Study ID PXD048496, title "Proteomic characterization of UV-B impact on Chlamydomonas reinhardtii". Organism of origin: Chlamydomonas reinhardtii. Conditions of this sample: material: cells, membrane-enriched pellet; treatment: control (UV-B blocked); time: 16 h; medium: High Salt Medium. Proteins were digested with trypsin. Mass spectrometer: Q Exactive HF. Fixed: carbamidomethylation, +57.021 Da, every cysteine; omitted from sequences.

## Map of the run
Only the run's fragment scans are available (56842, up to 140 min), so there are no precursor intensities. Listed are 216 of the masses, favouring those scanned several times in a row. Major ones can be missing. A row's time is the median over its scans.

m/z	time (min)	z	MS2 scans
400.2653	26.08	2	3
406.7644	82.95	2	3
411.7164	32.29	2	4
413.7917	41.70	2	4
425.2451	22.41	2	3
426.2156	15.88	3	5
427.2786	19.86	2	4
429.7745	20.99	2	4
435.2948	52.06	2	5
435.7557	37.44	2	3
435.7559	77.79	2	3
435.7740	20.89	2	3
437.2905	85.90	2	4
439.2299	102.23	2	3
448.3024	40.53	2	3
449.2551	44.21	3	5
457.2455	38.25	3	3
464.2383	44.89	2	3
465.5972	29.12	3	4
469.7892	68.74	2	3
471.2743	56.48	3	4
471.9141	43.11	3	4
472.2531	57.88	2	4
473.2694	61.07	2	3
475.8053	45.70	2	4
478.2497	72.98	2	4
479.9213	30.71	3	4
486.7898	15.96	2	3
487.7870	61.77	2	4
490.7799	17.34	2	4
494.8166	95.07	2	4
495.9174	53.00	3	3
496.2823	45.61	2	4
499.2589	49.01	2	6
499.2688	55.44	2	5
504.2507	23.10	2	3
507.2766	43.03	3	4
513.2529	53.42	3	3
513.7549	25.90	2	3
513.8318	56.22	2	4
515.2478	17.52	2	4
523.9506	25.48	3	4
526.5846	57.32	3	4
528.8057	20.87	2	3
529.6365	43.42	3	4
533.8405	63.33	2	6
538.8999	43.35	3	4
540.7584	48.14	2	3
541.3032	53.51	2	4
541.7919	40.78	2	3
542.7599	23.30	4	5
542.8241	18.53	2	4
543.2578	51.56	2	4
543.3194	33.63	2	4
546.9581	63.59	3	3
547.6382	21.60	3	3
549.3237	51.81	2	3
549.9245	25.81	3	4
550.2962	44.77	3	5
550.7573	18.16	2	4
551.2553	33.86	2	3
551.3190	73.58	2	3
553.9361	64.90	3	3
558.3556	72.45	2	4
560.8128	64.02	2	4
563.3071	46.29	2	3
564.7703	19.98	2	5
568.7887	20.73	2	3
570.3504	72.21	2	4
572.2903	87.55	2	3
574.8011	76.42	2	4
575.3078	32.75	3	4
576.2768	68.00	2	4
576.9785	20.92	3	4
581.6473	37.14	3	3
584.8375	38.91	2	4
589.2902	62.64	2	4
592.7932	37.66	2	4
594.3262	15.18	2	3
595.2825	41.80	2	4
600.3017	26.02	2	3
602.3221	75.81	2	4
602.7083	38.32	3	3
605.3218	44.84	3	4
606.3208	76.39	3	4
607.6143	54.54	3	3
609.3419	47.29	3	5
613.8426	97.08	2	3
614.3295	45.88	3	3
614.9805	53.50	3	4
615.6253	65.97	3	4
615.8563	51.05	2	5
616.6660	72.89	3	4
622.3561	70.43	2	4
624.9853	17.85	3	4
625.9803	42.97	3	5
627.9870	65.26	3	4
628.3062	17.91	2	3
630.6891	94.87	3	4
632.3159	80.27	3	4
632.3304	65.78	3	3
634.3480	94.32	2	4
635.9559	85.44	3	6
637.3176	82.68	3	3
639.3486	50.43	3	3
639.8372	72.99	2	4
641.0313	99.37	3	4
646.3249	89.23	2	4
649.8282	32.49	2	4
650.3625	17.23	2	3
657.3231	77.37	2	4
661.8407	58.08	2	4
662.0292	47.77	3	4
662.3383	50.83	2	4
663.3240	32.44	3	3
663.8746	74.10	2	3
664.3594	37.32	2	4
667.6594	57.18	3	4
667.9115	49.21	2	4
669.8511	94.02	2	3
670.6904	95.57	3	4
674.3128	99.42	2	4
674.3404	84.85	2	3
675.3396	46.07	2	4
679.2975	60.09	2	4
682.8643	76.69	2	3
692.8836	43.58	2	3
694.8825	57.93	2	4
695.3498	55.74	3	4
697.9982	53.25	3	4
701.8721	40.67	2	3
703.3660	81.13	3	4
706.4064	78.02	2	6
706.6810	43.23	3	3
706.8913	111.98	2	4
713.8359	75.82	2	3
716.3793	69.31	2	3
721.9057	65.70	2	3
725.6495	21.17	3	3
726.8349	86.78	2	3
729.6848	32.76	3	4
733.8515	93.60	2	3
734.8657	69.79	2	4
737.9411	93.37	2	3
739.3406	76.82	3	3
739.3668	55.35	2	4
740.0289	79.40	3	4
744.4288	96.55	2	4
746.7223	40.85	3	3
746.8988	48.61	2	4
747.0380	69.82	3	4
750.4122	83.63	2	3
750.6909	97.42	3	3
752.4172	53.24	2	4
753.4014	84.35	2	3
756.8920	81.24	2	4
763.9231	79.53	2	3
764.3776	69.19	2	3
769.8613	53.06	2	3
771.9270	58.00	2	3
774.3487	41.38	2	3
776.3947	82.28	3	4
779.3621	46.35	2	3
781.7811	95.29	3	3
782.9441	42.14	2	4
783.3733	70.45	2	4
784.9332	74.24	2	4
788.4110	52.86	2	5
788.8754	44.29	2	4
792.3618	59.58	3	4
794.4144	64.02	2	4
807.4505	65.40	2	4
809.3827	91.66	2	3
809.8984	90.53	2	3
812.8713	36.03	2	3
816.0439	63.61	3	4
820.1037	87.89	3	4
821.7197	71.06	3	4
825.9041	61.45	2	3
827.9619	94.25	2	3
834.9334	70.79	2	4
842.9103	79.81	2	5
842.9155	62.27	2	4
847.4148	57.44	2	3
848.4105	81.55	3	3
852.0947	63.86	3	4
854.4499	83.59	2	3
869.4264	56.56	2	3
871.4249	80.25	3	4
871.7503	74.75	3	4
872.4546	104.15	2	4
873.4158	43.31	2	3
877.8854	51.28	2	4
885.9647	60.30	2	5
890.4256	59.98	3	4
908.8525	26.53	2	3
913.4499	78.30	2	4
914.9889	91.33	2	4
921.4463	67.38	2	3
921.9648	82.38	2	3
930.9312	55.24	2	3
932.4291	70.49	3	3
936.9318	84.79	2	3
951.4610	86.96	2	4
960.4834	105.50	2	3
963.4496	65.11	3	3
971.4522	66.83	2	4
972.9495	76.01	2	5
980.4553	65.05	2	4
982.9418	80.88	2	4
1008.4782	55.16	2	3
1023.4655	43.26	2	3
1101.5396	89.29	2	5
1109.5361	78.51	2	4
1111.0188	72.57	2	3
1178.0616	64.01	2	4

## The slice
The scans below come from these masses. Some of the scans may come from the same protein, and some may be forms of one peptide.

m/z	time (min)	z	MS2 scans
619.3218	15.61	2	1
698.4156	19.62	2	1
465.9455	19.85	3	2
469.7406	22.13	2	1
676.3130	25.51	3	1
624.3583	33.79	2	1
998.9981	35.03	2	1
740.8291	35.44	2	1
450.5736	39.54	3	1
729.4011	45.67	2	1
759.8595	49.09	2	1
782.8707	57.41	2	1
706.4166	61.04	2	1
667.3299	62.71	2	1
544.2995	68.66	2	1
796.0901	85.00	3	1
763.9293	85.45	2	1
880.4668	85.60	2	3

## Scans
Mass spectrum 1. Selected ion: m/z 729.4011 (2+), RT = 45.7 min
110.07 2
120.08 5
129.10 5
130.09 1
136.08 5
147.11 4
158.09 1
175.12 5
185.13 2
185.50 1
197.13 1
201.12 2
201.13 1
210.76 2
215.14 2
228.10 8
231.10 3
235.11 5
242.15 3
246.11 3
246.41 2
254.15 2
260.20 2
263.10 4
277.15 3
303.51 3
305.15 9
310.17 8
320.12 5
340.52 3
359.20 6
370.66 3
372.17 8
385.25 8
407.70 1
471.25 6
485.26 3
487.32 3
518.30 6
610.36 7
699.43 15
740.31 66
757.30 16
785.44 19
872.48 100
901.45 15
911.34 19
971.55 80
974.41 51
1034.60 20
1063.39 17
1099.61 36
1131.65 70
Possible peptides: {"SSALQVSSALEPLR": "99%"}
From: Cytoplasmic dynein 2 heavy chain 1 (DHC1B, Q9SMH5)
Labelled peaks:
110.07 2 ?
120.08 5 ?
129.10 5 ?
130.09 1 ?
136.08 5 ?
147.11 4 ?
158.09 1 y1-NH3
175.12 5 y1
185.13 2 int AL
185.50 1 ?
197.13 1 ?
201.12 2 ?
201.13 1 ?
210.76 2 ?
215.14 2 ?
228.10 8 b3-H2O
231.10 3 ?
235.11 5 ?
242.15 3 int LQ
246.11 3 b3
246.41 2 ?
254.15 2 ?
260.20 2 ?
263.10 4 ?
277.15 3 ?
303.51 3 ?
305.15 9 ?
310.17 8 ?
320.12 5 ?
340.52 3 ?
359.20 6 b4
370.66 3 ?
372.17 8 ?
385.25 8 y3
407.70 1 ?
471.25 6 ?
485.26 3 ?
487.32 3 ?
518.30 6 ?
610.36 7 y5-NH3
699.43 15 ?
740.31 66 ?
757.30 16 ?
785.44 19 y7
872.48 100 y8
901.45 15 ?
911.34 19 ?
971.55 80 y9
974.41 51 ?
1034.60 20 ?
1063.39 17 ?
1099.61 36 y10
1131.65 70 ?

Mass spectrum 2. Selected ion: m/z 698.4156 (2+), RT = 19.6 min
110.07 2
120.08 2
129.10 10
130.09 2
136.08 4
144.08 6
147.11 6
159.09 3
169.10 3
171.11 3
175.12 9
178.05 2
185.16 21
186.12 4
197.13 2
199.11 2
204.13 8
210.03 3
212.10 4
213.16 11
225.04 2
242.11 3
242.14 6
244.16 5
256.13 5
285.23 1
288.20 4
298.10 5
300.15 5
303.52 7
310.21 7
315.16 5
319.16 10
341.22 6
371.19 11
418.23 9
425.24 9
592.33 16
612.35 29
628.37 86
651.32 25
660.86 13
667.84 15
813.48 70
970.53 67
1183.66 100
Possible peptides: {"IVAGLEGKPLVDGK": "99%"}
From: AAA+ ATPase domain-containing protein (CHLRE_17g720050v5, A8J6C7)
Labelled peaks:
110.07 2 ?
120.08 2 ?
129.10 10 y1-H2O
130.09 2 y1-NH3
136.08 4 ?
144.08 6 ?
147.11 6 y1
159.09 3 ?
169.10 3 ?
171.11 3 int VA
175.12 9 ?
178.05 2 ?
185.16 21 a2
186.12 4 y2-H2O
197.13 2 ?
199.11 2 ?
204.13 8 y2
210.03 3 ?
212.10 4 ?
213.16 11 b2
225.04 2 ?
242.11 3 ?
242.14 6 ?
244.16 5 ?
256.13 5 ?
285.23 1 ?
288.20 4 ?
298.10 5 ?
300.15 5 int GLE
303.52 7 ?
310.21 7 int PLV
315.16 5 int EGK
319.16 10 y3
341.22 6 b4
371.19 11 int AGLE
418.23 9 y4
425.24 9 int PLVD
592.33 16 y12++
612.35 29 ?
628.37 86 y6
651.32 25 ?
660.86 13 ?
667.84 15 ?
813.48 70 y8
970.53 67 ?
1183.66 100 y12

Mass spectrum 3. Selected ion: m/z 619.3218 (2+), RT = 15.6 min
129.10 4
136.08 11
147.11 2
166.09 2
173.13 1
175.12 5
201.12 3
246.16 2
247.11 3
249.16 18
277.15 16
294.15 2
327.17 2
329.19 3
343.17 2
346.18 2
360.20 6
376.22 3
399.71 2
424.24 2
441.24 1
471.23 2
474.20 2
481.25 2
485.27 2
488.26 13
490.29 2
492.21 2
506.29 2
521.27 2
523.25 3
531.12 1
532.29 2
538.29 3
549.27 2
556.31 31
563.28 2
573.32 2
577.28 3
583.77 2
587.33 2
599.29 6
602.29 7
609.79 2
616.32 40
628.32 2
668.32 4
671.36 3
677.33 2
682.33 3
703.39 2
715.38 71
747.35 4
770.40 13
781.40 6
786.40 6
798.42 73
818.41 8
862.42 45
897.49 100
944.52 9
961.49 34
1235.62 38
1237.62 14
Possible peptides: {"YLVM[Oxidation]VQQNAR": "99%"}
From: Large ribosomal subunit protein uL4c (CHLRE_11g479500v5, Q84U22)
Labelled peaks:
129.10 4 ?
136.08 11 immonium Y
147.11 2 ?
166.09 2 ?
173.13 1 ?
175.12 5 y1
201.12 3 ?
246.16 2 y2
247.11 3 int VM[Oxidation]
249.16 18 a2
277.15 16 b2
294.15 2 ?
327.17 2 ?
329.19 3 ?
343.17 2 y3-NH3
346.18 2 int VM[Oxidation]V
360.20 6 y3
376.22 3 b3
399.71 2 ?
424.24 2 ?
441.24 1 ?
471.23 2 y4-NH3
474.20 2 ?
481.25 2 y8++
485.27 2 ?
488.26 13 y4
490.29 2 ?
492.21 2 ?
506.29 2 ?
521.27 2 ?
523.25 3 b4
531.12 1 ?
532.29 2 ?
538.29 3 ?
549.27 2 ?
556.31 31 ?
563.28 2 ?
573.32 2 ?
577.28 3 ?
583.77 2 ?
587.33 2 parent-CH4SO++
599.29 6 y5-NH3
602.29 7 ?
609.79 2 ?
616.32 40 y5
628.32 2 ?
668.32 4 ?
671.36 3 ?
677.33 2 ?
682.33 3 ?
703.39 2 ?
715.38 71 y6
747.35 4 ?
770.40 13 ?
781.40 6 ?
786.40 6 ?
798.42 73 y7-CH4SO
818.41 8 ?
862.42 45 y7
897.49 100 y8-CH4SO
944.52 9 ?
961.49 34 y8
1235.62 38 ?
1237.62 14 ?

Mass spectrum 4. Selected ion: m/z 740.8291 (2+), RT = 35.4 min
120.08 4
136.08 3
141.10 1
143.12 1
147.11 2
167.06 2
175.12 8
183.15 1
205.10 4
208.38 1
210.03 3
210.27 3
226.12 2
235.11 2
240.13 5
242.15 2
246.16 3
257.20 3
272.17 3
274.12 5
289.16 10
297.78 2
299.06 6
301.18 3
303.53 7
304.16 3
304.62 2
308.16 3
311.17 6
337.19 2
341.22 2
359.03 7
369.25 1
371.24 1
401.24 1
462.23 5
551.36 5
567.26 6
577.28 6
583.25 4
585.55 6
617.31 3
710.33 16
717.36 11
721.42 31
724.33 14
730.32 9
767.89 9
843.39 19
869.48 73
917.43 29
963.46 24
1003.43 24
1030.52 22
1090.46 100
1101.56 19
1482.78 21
Possible peptides: {"FGSVSCLYYDNR": "99%"}
From: Ribulose bisphosphate carboxylase small subunit, chloroplastic 1 (RBCS1, P00873) (or a close relative)
Labelled peaks:
120.08 4 immonium F
136.08 3 immonium Y
141.10 1 ?
143.12 1 ?
147.11 2 ?
167.06 2 ?
175.12 8 y1
183.15 1 ?
205.10 4 b2
208.38 1 ?
210.03 3 ?
210.27 3 ?
226.12 2 ?
235.11 2 ?
240.13 5 ?
242.15 2 ?
246.16 3 ?
257.20 3 ?
272.17 3 ?
274.12 5 b3-H2O
289.16 10 y2
297.78 2 ?
299.06 6 ?
301.18 3 ?
303.53 7 ?
304.16 3 ?
304.62 2 ?
308.16 3 ?
311.17 6 ?
337.19 2 ?
341.22 2 ?
359.03 7 ?
369.25 1 ?
371.24 1 ?
401.24 1 ?
462.23 5 ?
551.36 5 ?
567.26 6 y4
577.28 6 ?
583.25 4 ?
585.55 6 ?
617.31 3 ?
710.33 16 ?
717.36 11 ?
721.42 31 ?
724.33 14 ?
730.32 9 y5
767.89 9 ?
843.39 19 y6
869.48 73 ?
917.43 29 ?
963.46 24 ?
1003.43 24 y7
1030.52 22 ?
1090.46 100 y8
1101.56 19 ?
1482.78 21 ?

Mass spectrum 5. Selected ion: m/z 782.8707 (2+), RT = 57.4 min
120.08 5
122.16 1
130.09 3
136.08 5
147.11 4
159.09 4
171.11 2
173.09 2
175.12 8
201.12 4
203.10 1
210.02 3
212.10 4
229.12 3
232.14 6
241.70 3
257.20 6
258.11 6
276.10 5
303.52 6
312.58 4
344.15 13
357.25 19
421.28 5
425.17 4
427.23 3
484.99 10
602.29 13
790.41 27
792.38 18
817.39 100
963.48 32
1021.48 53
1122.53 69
Possible peptides: {"VEDVTGFPEMLDGR": "99%"}
From: MGS-like domain-containing protein (CHLRE_12g537581v5, A0A2K3D597)
Labelled peaks:
120.08 5 immonium F
122.16 1 ?
130.09 3 ?
136.08 5 ?
147.11 4 ?
159.09 4 ?
171.11 2 ?
173.09 2 ?
175.12 8 y1
201.12 4 a2
203.10 1 ?
210.02 3 ?
212.10 4 ?
229.12 3 b2
232.14 6 y2
241.70 3 ?
257.20 6 ?
258.11 6 ?
276.10 5 ?
303.52 6 ?
312.58 4 ?
344.15 13 b3
357.25 19 ?
421.28 5 ?
425.17 4 ?
427.23 3 ?
484.99 10 ?
602.29 13 y11-H2O++
790.41 27 ?
792.38 18 ?
817.39 100 y7
963.48 32 ?
1021.48 53 y9
1122.53 69 y10

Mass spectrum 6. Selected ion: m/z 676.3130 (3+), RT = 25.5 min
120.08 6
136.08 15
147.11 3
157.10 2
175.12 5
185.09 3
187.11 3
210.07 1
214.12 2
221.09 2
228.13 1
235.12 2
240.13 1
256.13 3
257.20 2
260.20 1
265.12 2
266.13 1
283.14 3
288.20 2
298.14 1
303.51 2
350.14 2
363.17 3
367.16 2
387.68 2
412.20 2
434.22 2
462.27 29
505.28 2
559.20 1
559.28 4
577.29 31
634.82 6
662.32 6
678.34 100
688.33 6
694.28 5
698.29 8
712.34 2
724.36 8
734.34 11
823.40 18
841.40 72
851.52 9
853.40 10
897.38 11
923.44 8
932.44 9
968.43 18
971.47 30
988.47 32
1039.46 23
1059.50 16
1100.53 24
Possible peptides: {"YGENPHQAAAFYTDSSLR": "99%"}
From: MGS-like domain-containing protein (CHLRE_12g537581v5, A0A2K3D597)
Labelled peaks:
120.08 6 immonium F
136.08 15 immonium Y
147.11 3 ?
157.10 2 ?
175.12 5 y1
185.09 3 ?
187.11 3 ?
210.07 1 ?
214.12 2 int AAA
221.09 2 b2
228.13 1 ?
235.12 2 int PH
240.13 1 ?
256.13 3 ?
257.20 2 ?
260.20 1 ?
265.12 2 int YT
266.13 1 int HQ
283.14 3 ?
288.20 2 y2
298.14 1 ?
303.51 2 ?
350.14 2 b3
363.17 3 ?
367.16 2 ?
387.68 2 ?
412.20 2 y7-H2O++
434.22 2 ?
462.27 29 y4
505.28 2 ?
559.20 1 ?
559.28 4 y5-H2O
577.29 31 y5
634.82 6 ?
662.32 6 ?
678.34 100 y6
688.33 6 ?
694.28 5 ?
698.29 8 b6
712.34 2 ?
724.36 8 ?
734.34 11 ?
823.40 18 ?
841.40 72 y7
851.52 9 ?
853.40 10 ?
897.38 11 b8
923.44 8 ?
932.44 9 y17++
968.43 18 b9
971.47 30 ?
988.47 32 y8
1039.46 23 b10
1059.50 16 y9
1100.53 24 ?

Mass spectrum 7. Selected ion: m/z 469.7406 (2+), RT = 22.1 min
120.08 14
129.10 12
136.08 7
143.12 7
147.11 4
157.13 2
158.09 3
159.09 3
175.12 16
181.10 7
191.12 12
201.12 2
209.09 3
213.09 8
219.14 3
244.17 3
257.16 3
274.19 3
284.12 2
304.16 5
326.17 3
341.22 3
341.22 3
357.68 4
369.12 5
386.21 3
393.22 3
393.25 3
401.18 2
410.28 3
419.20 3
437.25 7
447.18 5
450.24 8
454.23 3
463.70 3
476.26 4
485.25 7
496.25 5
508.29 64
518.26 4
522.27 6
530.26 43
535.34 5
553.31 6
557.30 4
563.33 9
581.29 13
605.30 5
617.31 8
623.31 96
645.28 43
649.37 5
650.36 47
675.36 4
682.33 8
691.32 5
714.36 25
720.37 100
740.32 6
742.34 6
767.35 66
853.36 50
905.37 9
Possible peptides: {"AFPDAYVR": "99%"}
From: Ribulose bisphosphate carboxylase small subunit, chloroplastic 1 (RBCS1, P00873) (or a close relative)
Labelled peaks:
120.08 14 immonium F
129.10 12 ?
136.08 7 immonium Y
143.12 7 ?
147.11 4 ?
157.13 2 ?
158.09 3 y1-NH3
159.09 3 ?
175.12 16 y1
181.10 7 ?
191.12 12 a2
201.12 2 ?
209.09 3 ?
213.09 8 ?
219.14 3 ?
244.17 3 ?
257.16 3 y2-NH3
274.19 3 y2
284.12 2 int PDA
304.16 5 ?
326.17 3 ?
341.22 3 ?
341.22 3 ?
357.68 4 ?
369.12 5 ?
386.21 3 ?
393.22 3 ?
393.25 3 ?
401.18 2 ?
410.28 3 ?
419.20 3 ?
437.25 7 y3
447.18 5 int PDAY
450.24 8 ?
454.23 3 ?
463.70 3 ?
476.26 4 ?
485.25 7 ?
496.25 5 ?
508.29 64 y4
518.26 4 ?
522.27 6 ?
530.26 43 ?
535.34 5 ?
553.31 6 ?
557.30 4 ?
563.33 9 ?
581.29 13 ?
605.30 5 y5-H2O
617.31 8 ?
623.31 96 y5
645.28 43 ?
649.37 5 ?
650.36 47 ?
675.36 4 ?
682.33 8 ?
691.32 5 ?
714.36 25 ?
720.37 100 y6
740.32 6 ?
742.34 6 ?
767.35 66 ?
853.36 50 ?
905.37 9 ?

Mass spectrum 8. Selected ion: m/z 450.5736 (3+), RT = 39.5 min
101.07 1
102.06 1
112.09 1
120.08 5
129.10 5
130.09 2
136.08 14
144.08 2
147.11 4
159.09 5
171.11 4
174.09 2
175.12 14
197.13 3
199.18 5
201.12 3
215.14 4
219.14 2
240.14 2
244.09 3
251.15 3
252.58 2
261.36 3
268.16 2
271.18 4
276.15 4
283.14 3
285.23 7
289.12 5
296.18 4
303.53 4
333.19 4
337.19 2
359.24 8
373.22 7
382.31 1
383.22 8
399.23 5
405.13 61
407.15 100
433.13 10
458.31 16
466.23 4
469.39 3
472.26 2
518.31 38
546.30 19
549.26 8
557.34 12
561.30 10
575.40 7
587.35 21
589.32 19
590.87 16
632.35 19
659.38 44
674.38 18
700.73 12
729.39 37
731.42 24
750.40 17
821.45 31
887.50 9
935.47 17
Possible peptides: {"TIADQAYEVALR": "99%"}
From: AAA+ ATPase domain-containing protein (CHLRE_17g720050v5, A8J6C7)
Labelled peaks:
101.07 1 immonium Q
102.06 1 immonium E
112.09 1 immonium R-NH3
120.08 5 ?
129.10 5 ?
130.09 2 ?
136.08 14 immonium Y
144.08 2 ?
147.11 4 ?
159.09 5 ?
171.11 4 ?
174.09 2 ?
175.12 14 y1
197.13 3 b2-H2O
199.18 5 ?
201.12 3 ?
215.14 4 b2
219.14 2 ?
240.14 2 ?
244.09 3 ?
251.15 3 ?
252.58 2 ?
261.36 3 ?
268.16 2 b3-H2O
271.18 4 y2-NH3
276.15 4 ?
283.14 3 ?
285.23 7 ?
289.12 5 ?
296.18 4 ?
303.53 4 ?
333.19 4 ?
337.19 2 ?
359.24 8 y3
373.22 7 ?
382.31 1 ?
383.22 8 ?
399.23 5 ?
405.13 61 ?
407.15 100 ?
433.13 10 ?
458.31 16 y4
466.23 4 ?
469.39 3 ?
472.26 2 ?
518.31 38 ?
546.30 19 ?
549.26 8 ?
557.34 12 ?
561.30 10 ?
575.40 7 ?
587.35 21 y5
589.32 19 ?
590.87 16 ?
632.35 19 ?
659.38 44 ?
674.38 18 ?
700.73 12 ?
729.39 37 ?
731.42 24 ?
750.40 17 y6
821.45 31 y7
887.50 9 ?
935.47 17 ?

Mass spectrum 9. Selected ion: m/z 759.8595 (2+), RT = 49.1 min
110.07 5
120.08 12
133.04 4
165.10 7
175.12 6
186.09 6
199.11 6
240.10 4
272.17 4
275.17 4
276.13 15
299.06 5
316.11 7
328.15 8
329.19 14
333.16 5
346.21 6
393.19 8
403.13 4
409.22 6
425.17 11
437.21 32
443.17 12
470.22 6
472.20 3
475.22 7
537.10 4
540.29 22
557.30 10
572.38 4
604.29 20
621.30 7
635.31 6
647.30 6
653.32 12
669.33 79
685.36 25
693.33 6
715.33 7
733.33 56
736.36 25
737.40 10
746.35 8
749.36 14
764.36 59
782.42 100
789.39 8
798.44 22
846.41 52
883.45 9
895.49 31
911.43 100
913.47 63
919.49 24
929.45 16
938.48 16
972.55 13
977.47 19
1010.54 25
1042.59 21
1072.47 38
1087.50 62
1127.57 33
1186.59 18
Possible peptides: {"[Formyl]-VAEDVDLQEVAM[Oxidation]R": "40%", "another sequence or form": "60%"}
From: AAA+ ATPase domain-containing protein (CHLRE_17g720050v5, A8J6C7), if the peptide is right
Labelled peaks:
110.07 5 ?
120.08 12 ?
133.04 4 ?
165.10 7 ?
175.12 6 y1
186.09 6 ?
199.11 6 b2
240.10 4 ?
272.17 4 ?
275.17 4 ?
276.13 15 ?
299.06 5 ?
316.11 7 ?
328.15 8 b3
329.19 14 y3-CH4SO
333.16 5 ?
346.21 6 ?
393.19 8 y3
403.13 4 ?
409.22 6 ?
425.17 11 b4-H2O
437.21 32 ?
443.17 12 b4
470.22 6 ?
472.20 3 ?
475.22 7 ?
537.10 4 ?
540.29 22 ?
557.30 10 ?
572.38 4 ?
604.29 20 ?
621.30 7 y5
635.31 6 ?
647.30 6 ?
653.32 12 ?
669.33 79 ?
685.36 25 y6-CH4SO
693.33 6 ?
715.33 7 ?
733.33 56 ?
736.36 25 ?
737.40 10 ?
746.35 8 ?
749.36 14 y6
764.36 59 ?
782.42 100 ?
789.39 8 ?
798.44 22 y7-CH4SO
846.41 52 ?
883.45 9 ?
895.49 31 ?
911.43 100 ?
913.47 63 ?
919.49 24 ?
929.45 16 ?
938.48 16 ?
972.55 13 ?
977.47 19 y8
1010.54 25 ?
1042.59 21 ?
1072.47 38 ?
1087.50 62 ?
1127.57 33 y10-CH4SO
1186.59 18 ?

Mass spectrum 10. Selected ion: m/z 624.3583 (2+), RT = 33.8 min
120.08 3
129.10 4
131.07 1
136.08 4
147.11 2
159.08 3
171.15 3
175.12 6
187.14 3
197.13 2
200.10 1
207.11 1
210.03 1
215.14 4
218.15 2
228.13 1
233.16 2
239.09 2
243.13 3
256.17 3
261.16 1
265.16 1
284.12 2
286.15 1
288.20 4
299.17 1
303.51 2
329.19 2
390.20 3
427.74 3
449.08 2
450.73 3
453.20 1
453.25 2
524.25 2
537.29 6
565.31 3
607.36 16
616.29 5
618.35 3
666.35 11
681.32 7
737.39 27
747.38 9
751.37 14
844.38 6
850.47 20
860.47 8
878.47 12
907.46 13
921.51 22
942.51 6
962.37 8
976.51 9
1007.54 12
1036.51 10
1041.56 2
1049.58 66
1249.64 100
Possible peptides: {"VVGAALATYVQR": "99%"}
From: Cytoplasmic dynein 2 heavy chain 1 (DHC1B, Q9SMH5)
Labelled peaks:
120.08 3 ?
129.10 4 ?
131.07 1 ?
136.08 4 immonium Y
147.11 2 ?
159.08 3 ?
171.15 3 a2
175.12 6 y1
187.14 3 ?
197.13 2 ?
200.10 1 int GAA
207.11 1 ?
210.03 1 ?
215.14 4 ?
218.15 2 ?
228.13 1 int VGA
233.16 2 ?
239.09 2 ?
243.13 3 ?
256.17 3 b3
261.16 1 ?
265.16 1 ?
284.12 2 ?
286.15 1 y2-NH3
288.20 4 ?
299.17 1 int VGAA
303.51 2 ?
329.19 2 ?
390.20 3 ?
427.74 3 ?
449.08 2 ?
450.73 3 ?
453.20 1 ?
453.25 2 ?
524.25 2 ?
537.29 6 ?
565.31 3 y4
607.36 16 ?
616.29 5 ?
618.35 3 ?
666.35 11 y5
681.32 7 ?
737.39 27 y6
747.38 9 ?
751.37 14 ?
844.38 6 ?
850.47 20 y7
860.47 8 ?
878.47 12 ?
907.46 13 ?
921.51 22 y8
942.51 6 ?
962.37 8 ?
976.51 9 ?
1007.54 12 ?
1036.51 10 ?
1041.56 2 ?
1049.58 66 y10
1249.64 100 ?

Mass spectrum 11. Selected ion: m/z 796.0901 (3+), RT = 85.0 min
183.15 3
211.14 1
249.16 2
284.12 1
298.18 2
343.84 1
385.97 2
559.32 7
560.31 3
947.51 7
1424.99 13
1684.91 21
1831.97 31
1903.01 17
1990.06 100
Possible peptides: {"ADPISAFGGIVAFNRPVDAELAR": "90%"}
From: MGS-like domain-containing protein (CHLRE_12g537581v5, A0A2K3D597)
Labelled peaks:
183.15 3 int PI-CO
211.14 1 int PI
249.16 2 ?
284.12 1 b3
298.18 2 int PIS
343.84 1 ?
385.97 2 ?
559.32 7 y5
560.31 3 ?
947.51 7 ?
1424.99 13 ?
1684.91 21 y16
1831.97 31 y17
1903.01 17 y18
1990.06 100 y19

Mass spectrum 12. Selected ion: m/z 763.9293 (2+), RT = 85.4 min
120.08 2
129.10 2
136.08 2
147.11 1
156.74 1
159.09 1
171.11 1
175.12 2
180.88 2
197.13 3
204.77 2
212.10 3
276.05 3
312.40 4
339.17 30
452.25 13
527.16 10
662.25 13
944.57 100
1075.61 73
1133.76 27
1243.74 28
Possible peptides: {"[Gln->pyro-Glu]-QVQIMGFLVQRPK": "90%"}
From: Ribulose bisphosphate carboxylase small subunit, chloroplastic 1 (RBCS1, P00873) (or a close relative)
Labelled peaks:
120.08 2 immonium F
129.10 2 y1-H2O
136.08 2 ?
147.11 1 y1
156.74 1 ?
159.09 1 ?
171.11 1 ?
175.12 2 ?
180.88 2 ?
197.13 3 ?
204.77 2 ?
212.10 3 ?
276.05 3 ?
312.40 4 ?
339.17 30 b3
452.25 13 b4
527.16 10 ?
662.25 13 ?
944.57 100 y8
1075.61 73 y9
1133.76 27 ?
1243.74 28 ?

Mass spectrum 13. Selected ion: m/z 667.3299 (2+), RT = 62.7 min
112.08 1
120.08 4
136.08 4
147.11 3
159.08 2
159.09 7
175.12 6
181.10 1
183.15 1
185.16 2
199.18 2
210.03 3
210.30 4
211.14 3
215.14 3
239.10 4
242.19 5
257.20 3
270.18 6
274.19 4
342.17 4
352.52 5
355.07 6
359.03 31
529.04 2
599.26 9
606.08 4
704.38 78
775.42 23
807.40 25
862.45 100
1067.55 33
Possible peptides: {"GDLWSAPFGEVR": "90%"}
From: Cytoplasmic dynein 2 heavy chain 1 (DHC1B, Q9SMH5)
Labelled peaks:
112.08 1 ?
120.08 4 immonium F
136.08 4 ?
147.11 3 ?
159.08 2 int SA
159.09 7 immonium W
175.12 6 y1
181.10 1 ?
183.15 1 ?
185.16 2 ?
199.18 2 ?
210.03 3 ?
210.30 4 ?
211.14 3 ?
215.14 3 ?
239.10 4 ?
242.19 5 ?
257.20 3 ?
270.18 6 ?
274.19 4 y2
342.17 4 ?
352.52 5 ?
355.07 6 ?
359.03 31 ?
529.04 2 ?
599.26 9 ?
606.08 4 ?
704.38 78 y6
775.42 23 y7
807.40 25 ?
862.45 100 y8
1067.55 33 ?

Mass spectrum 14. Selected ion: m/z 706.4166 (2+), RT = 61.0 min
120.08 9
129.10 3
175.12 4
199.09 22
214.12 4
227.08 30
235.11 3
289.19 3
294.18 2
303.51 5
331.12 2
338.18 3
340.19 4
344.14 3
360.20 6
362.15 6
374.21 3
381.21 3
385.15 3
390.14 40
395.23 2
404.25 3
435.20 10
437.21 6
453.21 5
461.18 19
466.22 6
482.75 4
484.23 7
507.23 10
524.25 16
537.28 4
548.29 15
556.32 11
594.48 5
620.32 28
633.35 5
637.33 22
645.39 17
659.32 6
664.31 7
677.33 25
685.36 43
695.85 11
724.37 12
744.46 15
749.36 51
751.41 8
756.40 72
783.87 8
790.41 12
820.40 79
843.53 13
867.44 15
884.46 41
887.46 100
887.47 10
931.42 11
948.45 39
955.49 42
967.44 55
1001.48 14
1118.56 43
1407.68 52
Possible peptides: {"AAALNQVVSGVLAAK": "90%"}
From: Uncharacterized protein (CHLRE_06g300650v5, A0A2K3DQY4)
Labelled peaks:
120.08 9 ?
129.10 3 y1-H2O
175.12 4 ?
199.09 22 ?
214.12 4 b3
227.08 30 ?
235.11 3 ?
289.19 3 y3
294.18 2 ?
303.51 5 ?
331.12 2 ?
338.18 3 ?
340.19 4 ?
344.14 3 ?
360.20 6 ?
362.15 6 ?
374.21 3 ?
381.21 3 ?
385.15 3 ?
390.14 40 ?
395.23 2 ?
404.25 3 ?
435.20 10 ?
437.21 6 ?
453.21 5 ?
461.18 19 ?
466.22 6 ?
482.75 4 ?
484.23 7 ?
507.23 10 ?
524.25 16 ?
537.28 4 ?
548.29 15 ?
556.32 11 ?
594.48 5 ?
620.32 28 ?
633.35 5 ?
637.33 22 ?
645.39 17 y7
659.32 6 ?
664.31 7 ?
677.33 25 ?
685.36 43 ?
695.85 11 ?
724.37 12 ?
744.46 15 y8
749.36 51 ?
751.41 8 ?
756.40 72 ?
783.87 8 ?
790.41 12 ?
820.40 79 ?
843.53 13 y9
867.44 15 ?
884.46 41 ?
887.46 100 ?
887.47 10 ?
931.42 11 ?
948.45 39 ?
955.49 42 ?
967.44 55 ?
1001.48 14 ?
1118.56 43 ?
1407.68 52 ?

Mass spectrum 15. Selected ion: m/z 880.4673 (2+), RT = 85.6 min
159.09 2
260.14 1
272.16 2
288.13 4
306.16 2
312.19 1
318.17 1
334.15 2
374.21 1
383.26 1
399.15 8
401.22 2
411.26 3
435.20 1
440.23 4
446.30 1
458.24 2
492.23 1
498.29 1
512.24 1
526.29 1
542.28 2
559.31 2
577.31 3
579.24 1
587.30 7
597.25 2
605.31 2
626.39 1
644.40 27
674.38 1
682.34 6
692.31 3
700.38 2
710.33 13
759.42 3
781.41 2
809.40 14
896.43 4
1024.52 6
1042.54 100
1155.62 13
Possible peptides: {"GLTWFIPGEDPTLVSK": "90%"}
From: AAA+ ATPase domain-containing protein (CHLRE_17g720050v5, A8J6C7)
Labelled peaks:
159.09 2 immonium W
260.14 1 int TW-CO
272.16 2 b3
288.13 4 int TW
306.16 2 int WF-CO
312.19 1 int PTL
318.17 1 ?
334.15 2 int WF
374.21 1 ?
383.26 1 ?
399.15 8 int PGED
401.22 2 int LTW
411.26 3 int PTLV
435.20 1 int TWF
440.23 4 b4-H2O
446.30 1 y4
458.24 2 b4
492.23 1 ?
498.29 1 int PTLVS
512.24 1 ?
526.29 1 ?
542.28 2 ?
559.31 2 ?
577.31 3 a5
579.24 1 ?
587.30 7 b5-H2O
597.25 2 int PGEDPT
605.31 2 b5
626.39 1 y6-H2O
644.40 27 y6
674.38 1 ?
682.34 6 ?
692.31 3 ?
700.38 2 b6-H2O
710.33 13 ?
759.42 3 y7
781.41 2 ?
809.40 14 ?
896.43 4 ?
1024.52 6 ?
1042.54 100 y10
1155.62 13 y11

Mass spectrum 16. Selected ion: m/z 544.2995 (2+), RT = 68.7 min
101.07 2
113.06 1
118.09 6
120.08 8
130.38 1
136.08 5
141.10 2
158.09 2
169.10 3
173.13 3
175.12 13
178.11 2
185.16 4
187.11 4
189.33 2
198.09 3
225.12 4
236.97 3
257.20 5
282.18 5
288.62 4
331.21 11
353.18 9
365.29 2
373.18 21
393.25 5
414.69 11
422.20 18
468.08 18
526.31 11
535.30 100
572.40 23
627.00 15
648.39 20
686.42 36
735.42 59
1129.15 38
Possible peptides: {"[Gln->pyro-Glu]-QLQSLGFGVR": "99%"}
From: Cytoplasmic dynein 2 heavy chain 1 (DHC1B, Q9SMH5)
Labelled peaks:
101.07 2 immonium Q
113.06 1 ?
118.09 6 ?
120.08 8 immonium F
130.38 1 ?
136.08 5 ?
141.10 2 ?
158.09 2 y1-NH3
169.10 3 ?
173.13 3 ?
175.12 13 y1
178.11 2 ?
185.16 4 ?
187.11 4 ?
189.33 2 ?
198.09 3 ?
225.12 4 b2
236.97 3 ?
257.20 5 ?
282.18 5 ?
288.62 4 ?
331.21 11 y3
353.18 9 b3
365.29 2 ?
373.18 21 ?
393.25 5 ?
414.69 11 ?
422.20 18 b4-H2O
468.08 18 ?
526.31 11 ?
535.30 100 y5
572.40 23 ?
627.00 15 ?
648.39 20 y6
686.42 36 ?
735.42 59 y7
1129.15 38 ?

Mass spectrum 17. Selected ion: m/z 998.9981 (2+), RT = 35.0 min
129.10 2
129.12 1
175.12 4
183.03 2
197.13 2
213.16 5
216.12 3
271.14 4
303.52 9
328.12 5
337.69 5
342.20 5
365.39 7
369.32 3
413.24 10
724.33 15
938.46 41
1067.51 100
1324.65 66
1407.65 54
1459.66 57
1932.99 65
Possible peptides: {"IVEALM[Oxidation]EKETLTGDEFR": "99%"}
From: AAA+ ATPase domain-containing protein (CHLRE_17g720050v5, A8J6C7)
Labelled peaks:
129.10 2 ?
129.12 1 ?
175.12 4 y1
183.03 2 ?
197.13 2 ?
213.16 5 b2
216.12 3 ?
271.14 4 ?
303.52 9 ?
328.12 5 ?
337.69 5 ?
342.20 5 b3
365.39 7 ?
369.32 3 ?
413.24 10 b4
724.33 15 y6
938.46 41 y8
1067.51 100 y9
1324.65 66 y11
1407.65 54 ?
1459.66 57 ?
1932.99 65 ?

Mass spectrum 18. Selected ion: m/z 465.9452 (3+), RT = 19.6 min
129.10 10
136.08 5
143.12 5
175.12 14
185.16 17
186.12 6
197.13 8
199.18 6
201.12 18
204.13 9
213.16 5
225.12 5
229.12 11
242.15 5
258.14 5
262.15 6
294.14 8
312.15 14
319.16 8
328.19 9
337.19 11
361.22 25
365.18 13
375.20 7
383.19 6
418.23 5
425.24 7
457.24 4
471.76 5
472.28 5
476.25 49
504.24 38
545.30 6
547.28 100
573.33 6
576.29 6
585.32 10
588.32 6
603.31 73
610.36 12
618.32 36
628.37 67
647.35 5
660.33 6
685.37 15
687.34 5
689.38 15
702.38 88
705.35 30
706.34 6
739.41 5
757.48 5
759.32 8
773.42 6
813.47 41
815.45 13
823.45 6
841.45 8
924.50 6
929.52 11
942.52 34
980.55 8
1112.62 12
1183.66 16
The same neutral mass as scan 2, in a different charge state and at about the same time. Recurring here: that scan's b2, y2, y3, y4, y6, y8 and y12.
Possible peptides: {"IVAGLEGKPLVDGK": "99%"}
From: AAA+ ATPase domain-containing protein (CHLRE_17g720050v5, A8J6C7)
Labelled peaks:
129.10 10 y1-H2O
136.08 5 ?
143.12 5 ?
175.12 14 ?
185.16 17 a2
186.12 6 y2-H2O
197.13 8 ?
199.18 6 ?
201.12 18 ?
204.13 9 y2
213.16 5 b2
225.12 5 ?
229.12 11 ?
242.15 5 int AGL
258.14 5 ?
262.15 6 ?
294.14 8 ?
312.15 14 ?
319.16 8 y3
328.19 9 int LVD
337.19 11 ?
361.22 25 ?
365.18 13 ?
375.20 7 ?
383.19 6 ?
418.23 5 y4
425.24 7 int PLVD
457.24 4 ?
471.76 5 y9++
472.28 5 ?
476.25 49 ?
504.24 38 ?
545.30 6 ?
547.28 100 ?
573.33 6 ?
576.29 6 ?
585.32 10 ?
588.32 6 ?
603.31 73 ?
610.36 12 y6-H2O
618.32 36 ?
628.37 67 y6
647.35 5 ?
660.33 6 ?
685.37 15 ?
687.34 5 ?
689.38 15 ?
702.38 88 ?
705.35 30 ?
706.34 6 ?
739.41 5 ?
757.48 5 ?
759.32 8 ?
773.42 6 ?
813.47 41 y8
815.45 13 ?
823.45 6 ?
841.45 8 ?
924.50 6 y9-H2O
929.52 11 ?
942.52 34 y9
980.55 8 ?
1112.62 12 y11
1183.66 16 y12

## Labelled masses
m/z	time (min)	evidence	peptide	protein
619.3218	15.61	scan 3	YLVM[Oxidation]VQQNAR	Large ribosomal subunit protein uL4c (Q84U22)
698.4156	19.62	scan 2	IVAGLEGKPLVDGK	AAA+ ATPase domain-containing protein (A8J6C7)
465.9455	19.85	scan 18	IVAGLEGKPLVDGK	AAA+ ATPase domain-containing protein (A8J6C7)
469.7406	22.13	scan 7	AFPDAYVR	RBCS1 (or a close relative)
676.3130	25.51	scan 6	YGENPHQAAAFYTDSSLR	MGS-like domain-containing protein (A0A2K3D597)
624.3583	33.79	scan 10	VVGAALATYVQR	DHC1B
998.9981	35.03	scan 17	IVEALM[Oxidation]EKETLTGDEFR	AAA+ ATPase domain-containing protein (A8J6C7)
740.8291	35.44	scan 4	FGSVSCLYYDNR	RBCS1 (or a close relative)
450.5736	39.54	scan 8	TIADQAYEVALR	AAA+ ATPase domain-containing protein (A8J6C7)
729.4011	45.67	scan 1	SSALQVSSALEPLR	DHC1B
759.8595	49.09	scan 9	[Formyl]-VAEDVDLQEVAM[Oxidation]R (only a guess)	AAA+ ATPase domain-containing protein (A8J6C7), if the peptide is right
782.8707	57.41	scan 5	VEDVTGFPEMLDGR	MGS-like domain-containing protein (A0A2K3D597)
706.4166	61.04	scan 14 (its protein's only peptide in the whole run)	AAALNQVVSGVLAAK	Uncharacterized protein (A0A2K3DQY4) (rests on one peptide)
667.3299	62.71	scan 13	GDLWSAPFGEVR	DHC1B
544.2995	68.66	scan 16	[Gln->pyro-Glu]-QLQSLGFGVR	DHC1B
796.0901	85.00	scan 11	ADPISAFGGIVAFNRPVDAELAR	MGS-like domain-containing protein (A0A2K3D597)
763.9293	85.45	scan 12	[Gln->pyro-Glu]-QVQIMGFLVQRPK	RBCS1 (or a close relative)
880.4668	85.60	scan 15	GLTWFIPGEDPTLVSK	AAA+ ATPase domain-containing protein (A8J6C7)

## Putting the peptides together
- Scans 1, 10, 13 and 16: 4 peptides of Cytoplasmic dynein 2 heavy chain 1 (DHC1B, Q9SMH5). These scans cover residues 200-213, 273-284, 295-306 and 643-652 of its 4334 residues.
- Scans 2, 8, 15, 17 and 18: 4 peptides of AAA+ ATPase domain-containing protein (CHLRE_17g720050v5, A8J6C7). These scans cover residues 456-469, 507-522, 614-625 and 637-653 of its 689 residues. Scan 9 may belong here too.
- Scans 4, 7 and 12: 3 peptides of Ribulose bisphosphate carboxylase small subunit, chloroplastic 1 (RBCS1, P00873). These scans cover residues 105-116, 144-151 and 160-172 of its 185 residues. Each could also come from a close relative.
- Scans 5, 6 and 11: 3 peptides of MGS-like domain-containing protein (CHLRE_12g537581v5, A0A2K3D597). These scans cover residues 127-140, 212-229 and 297-319 of its 523 residues.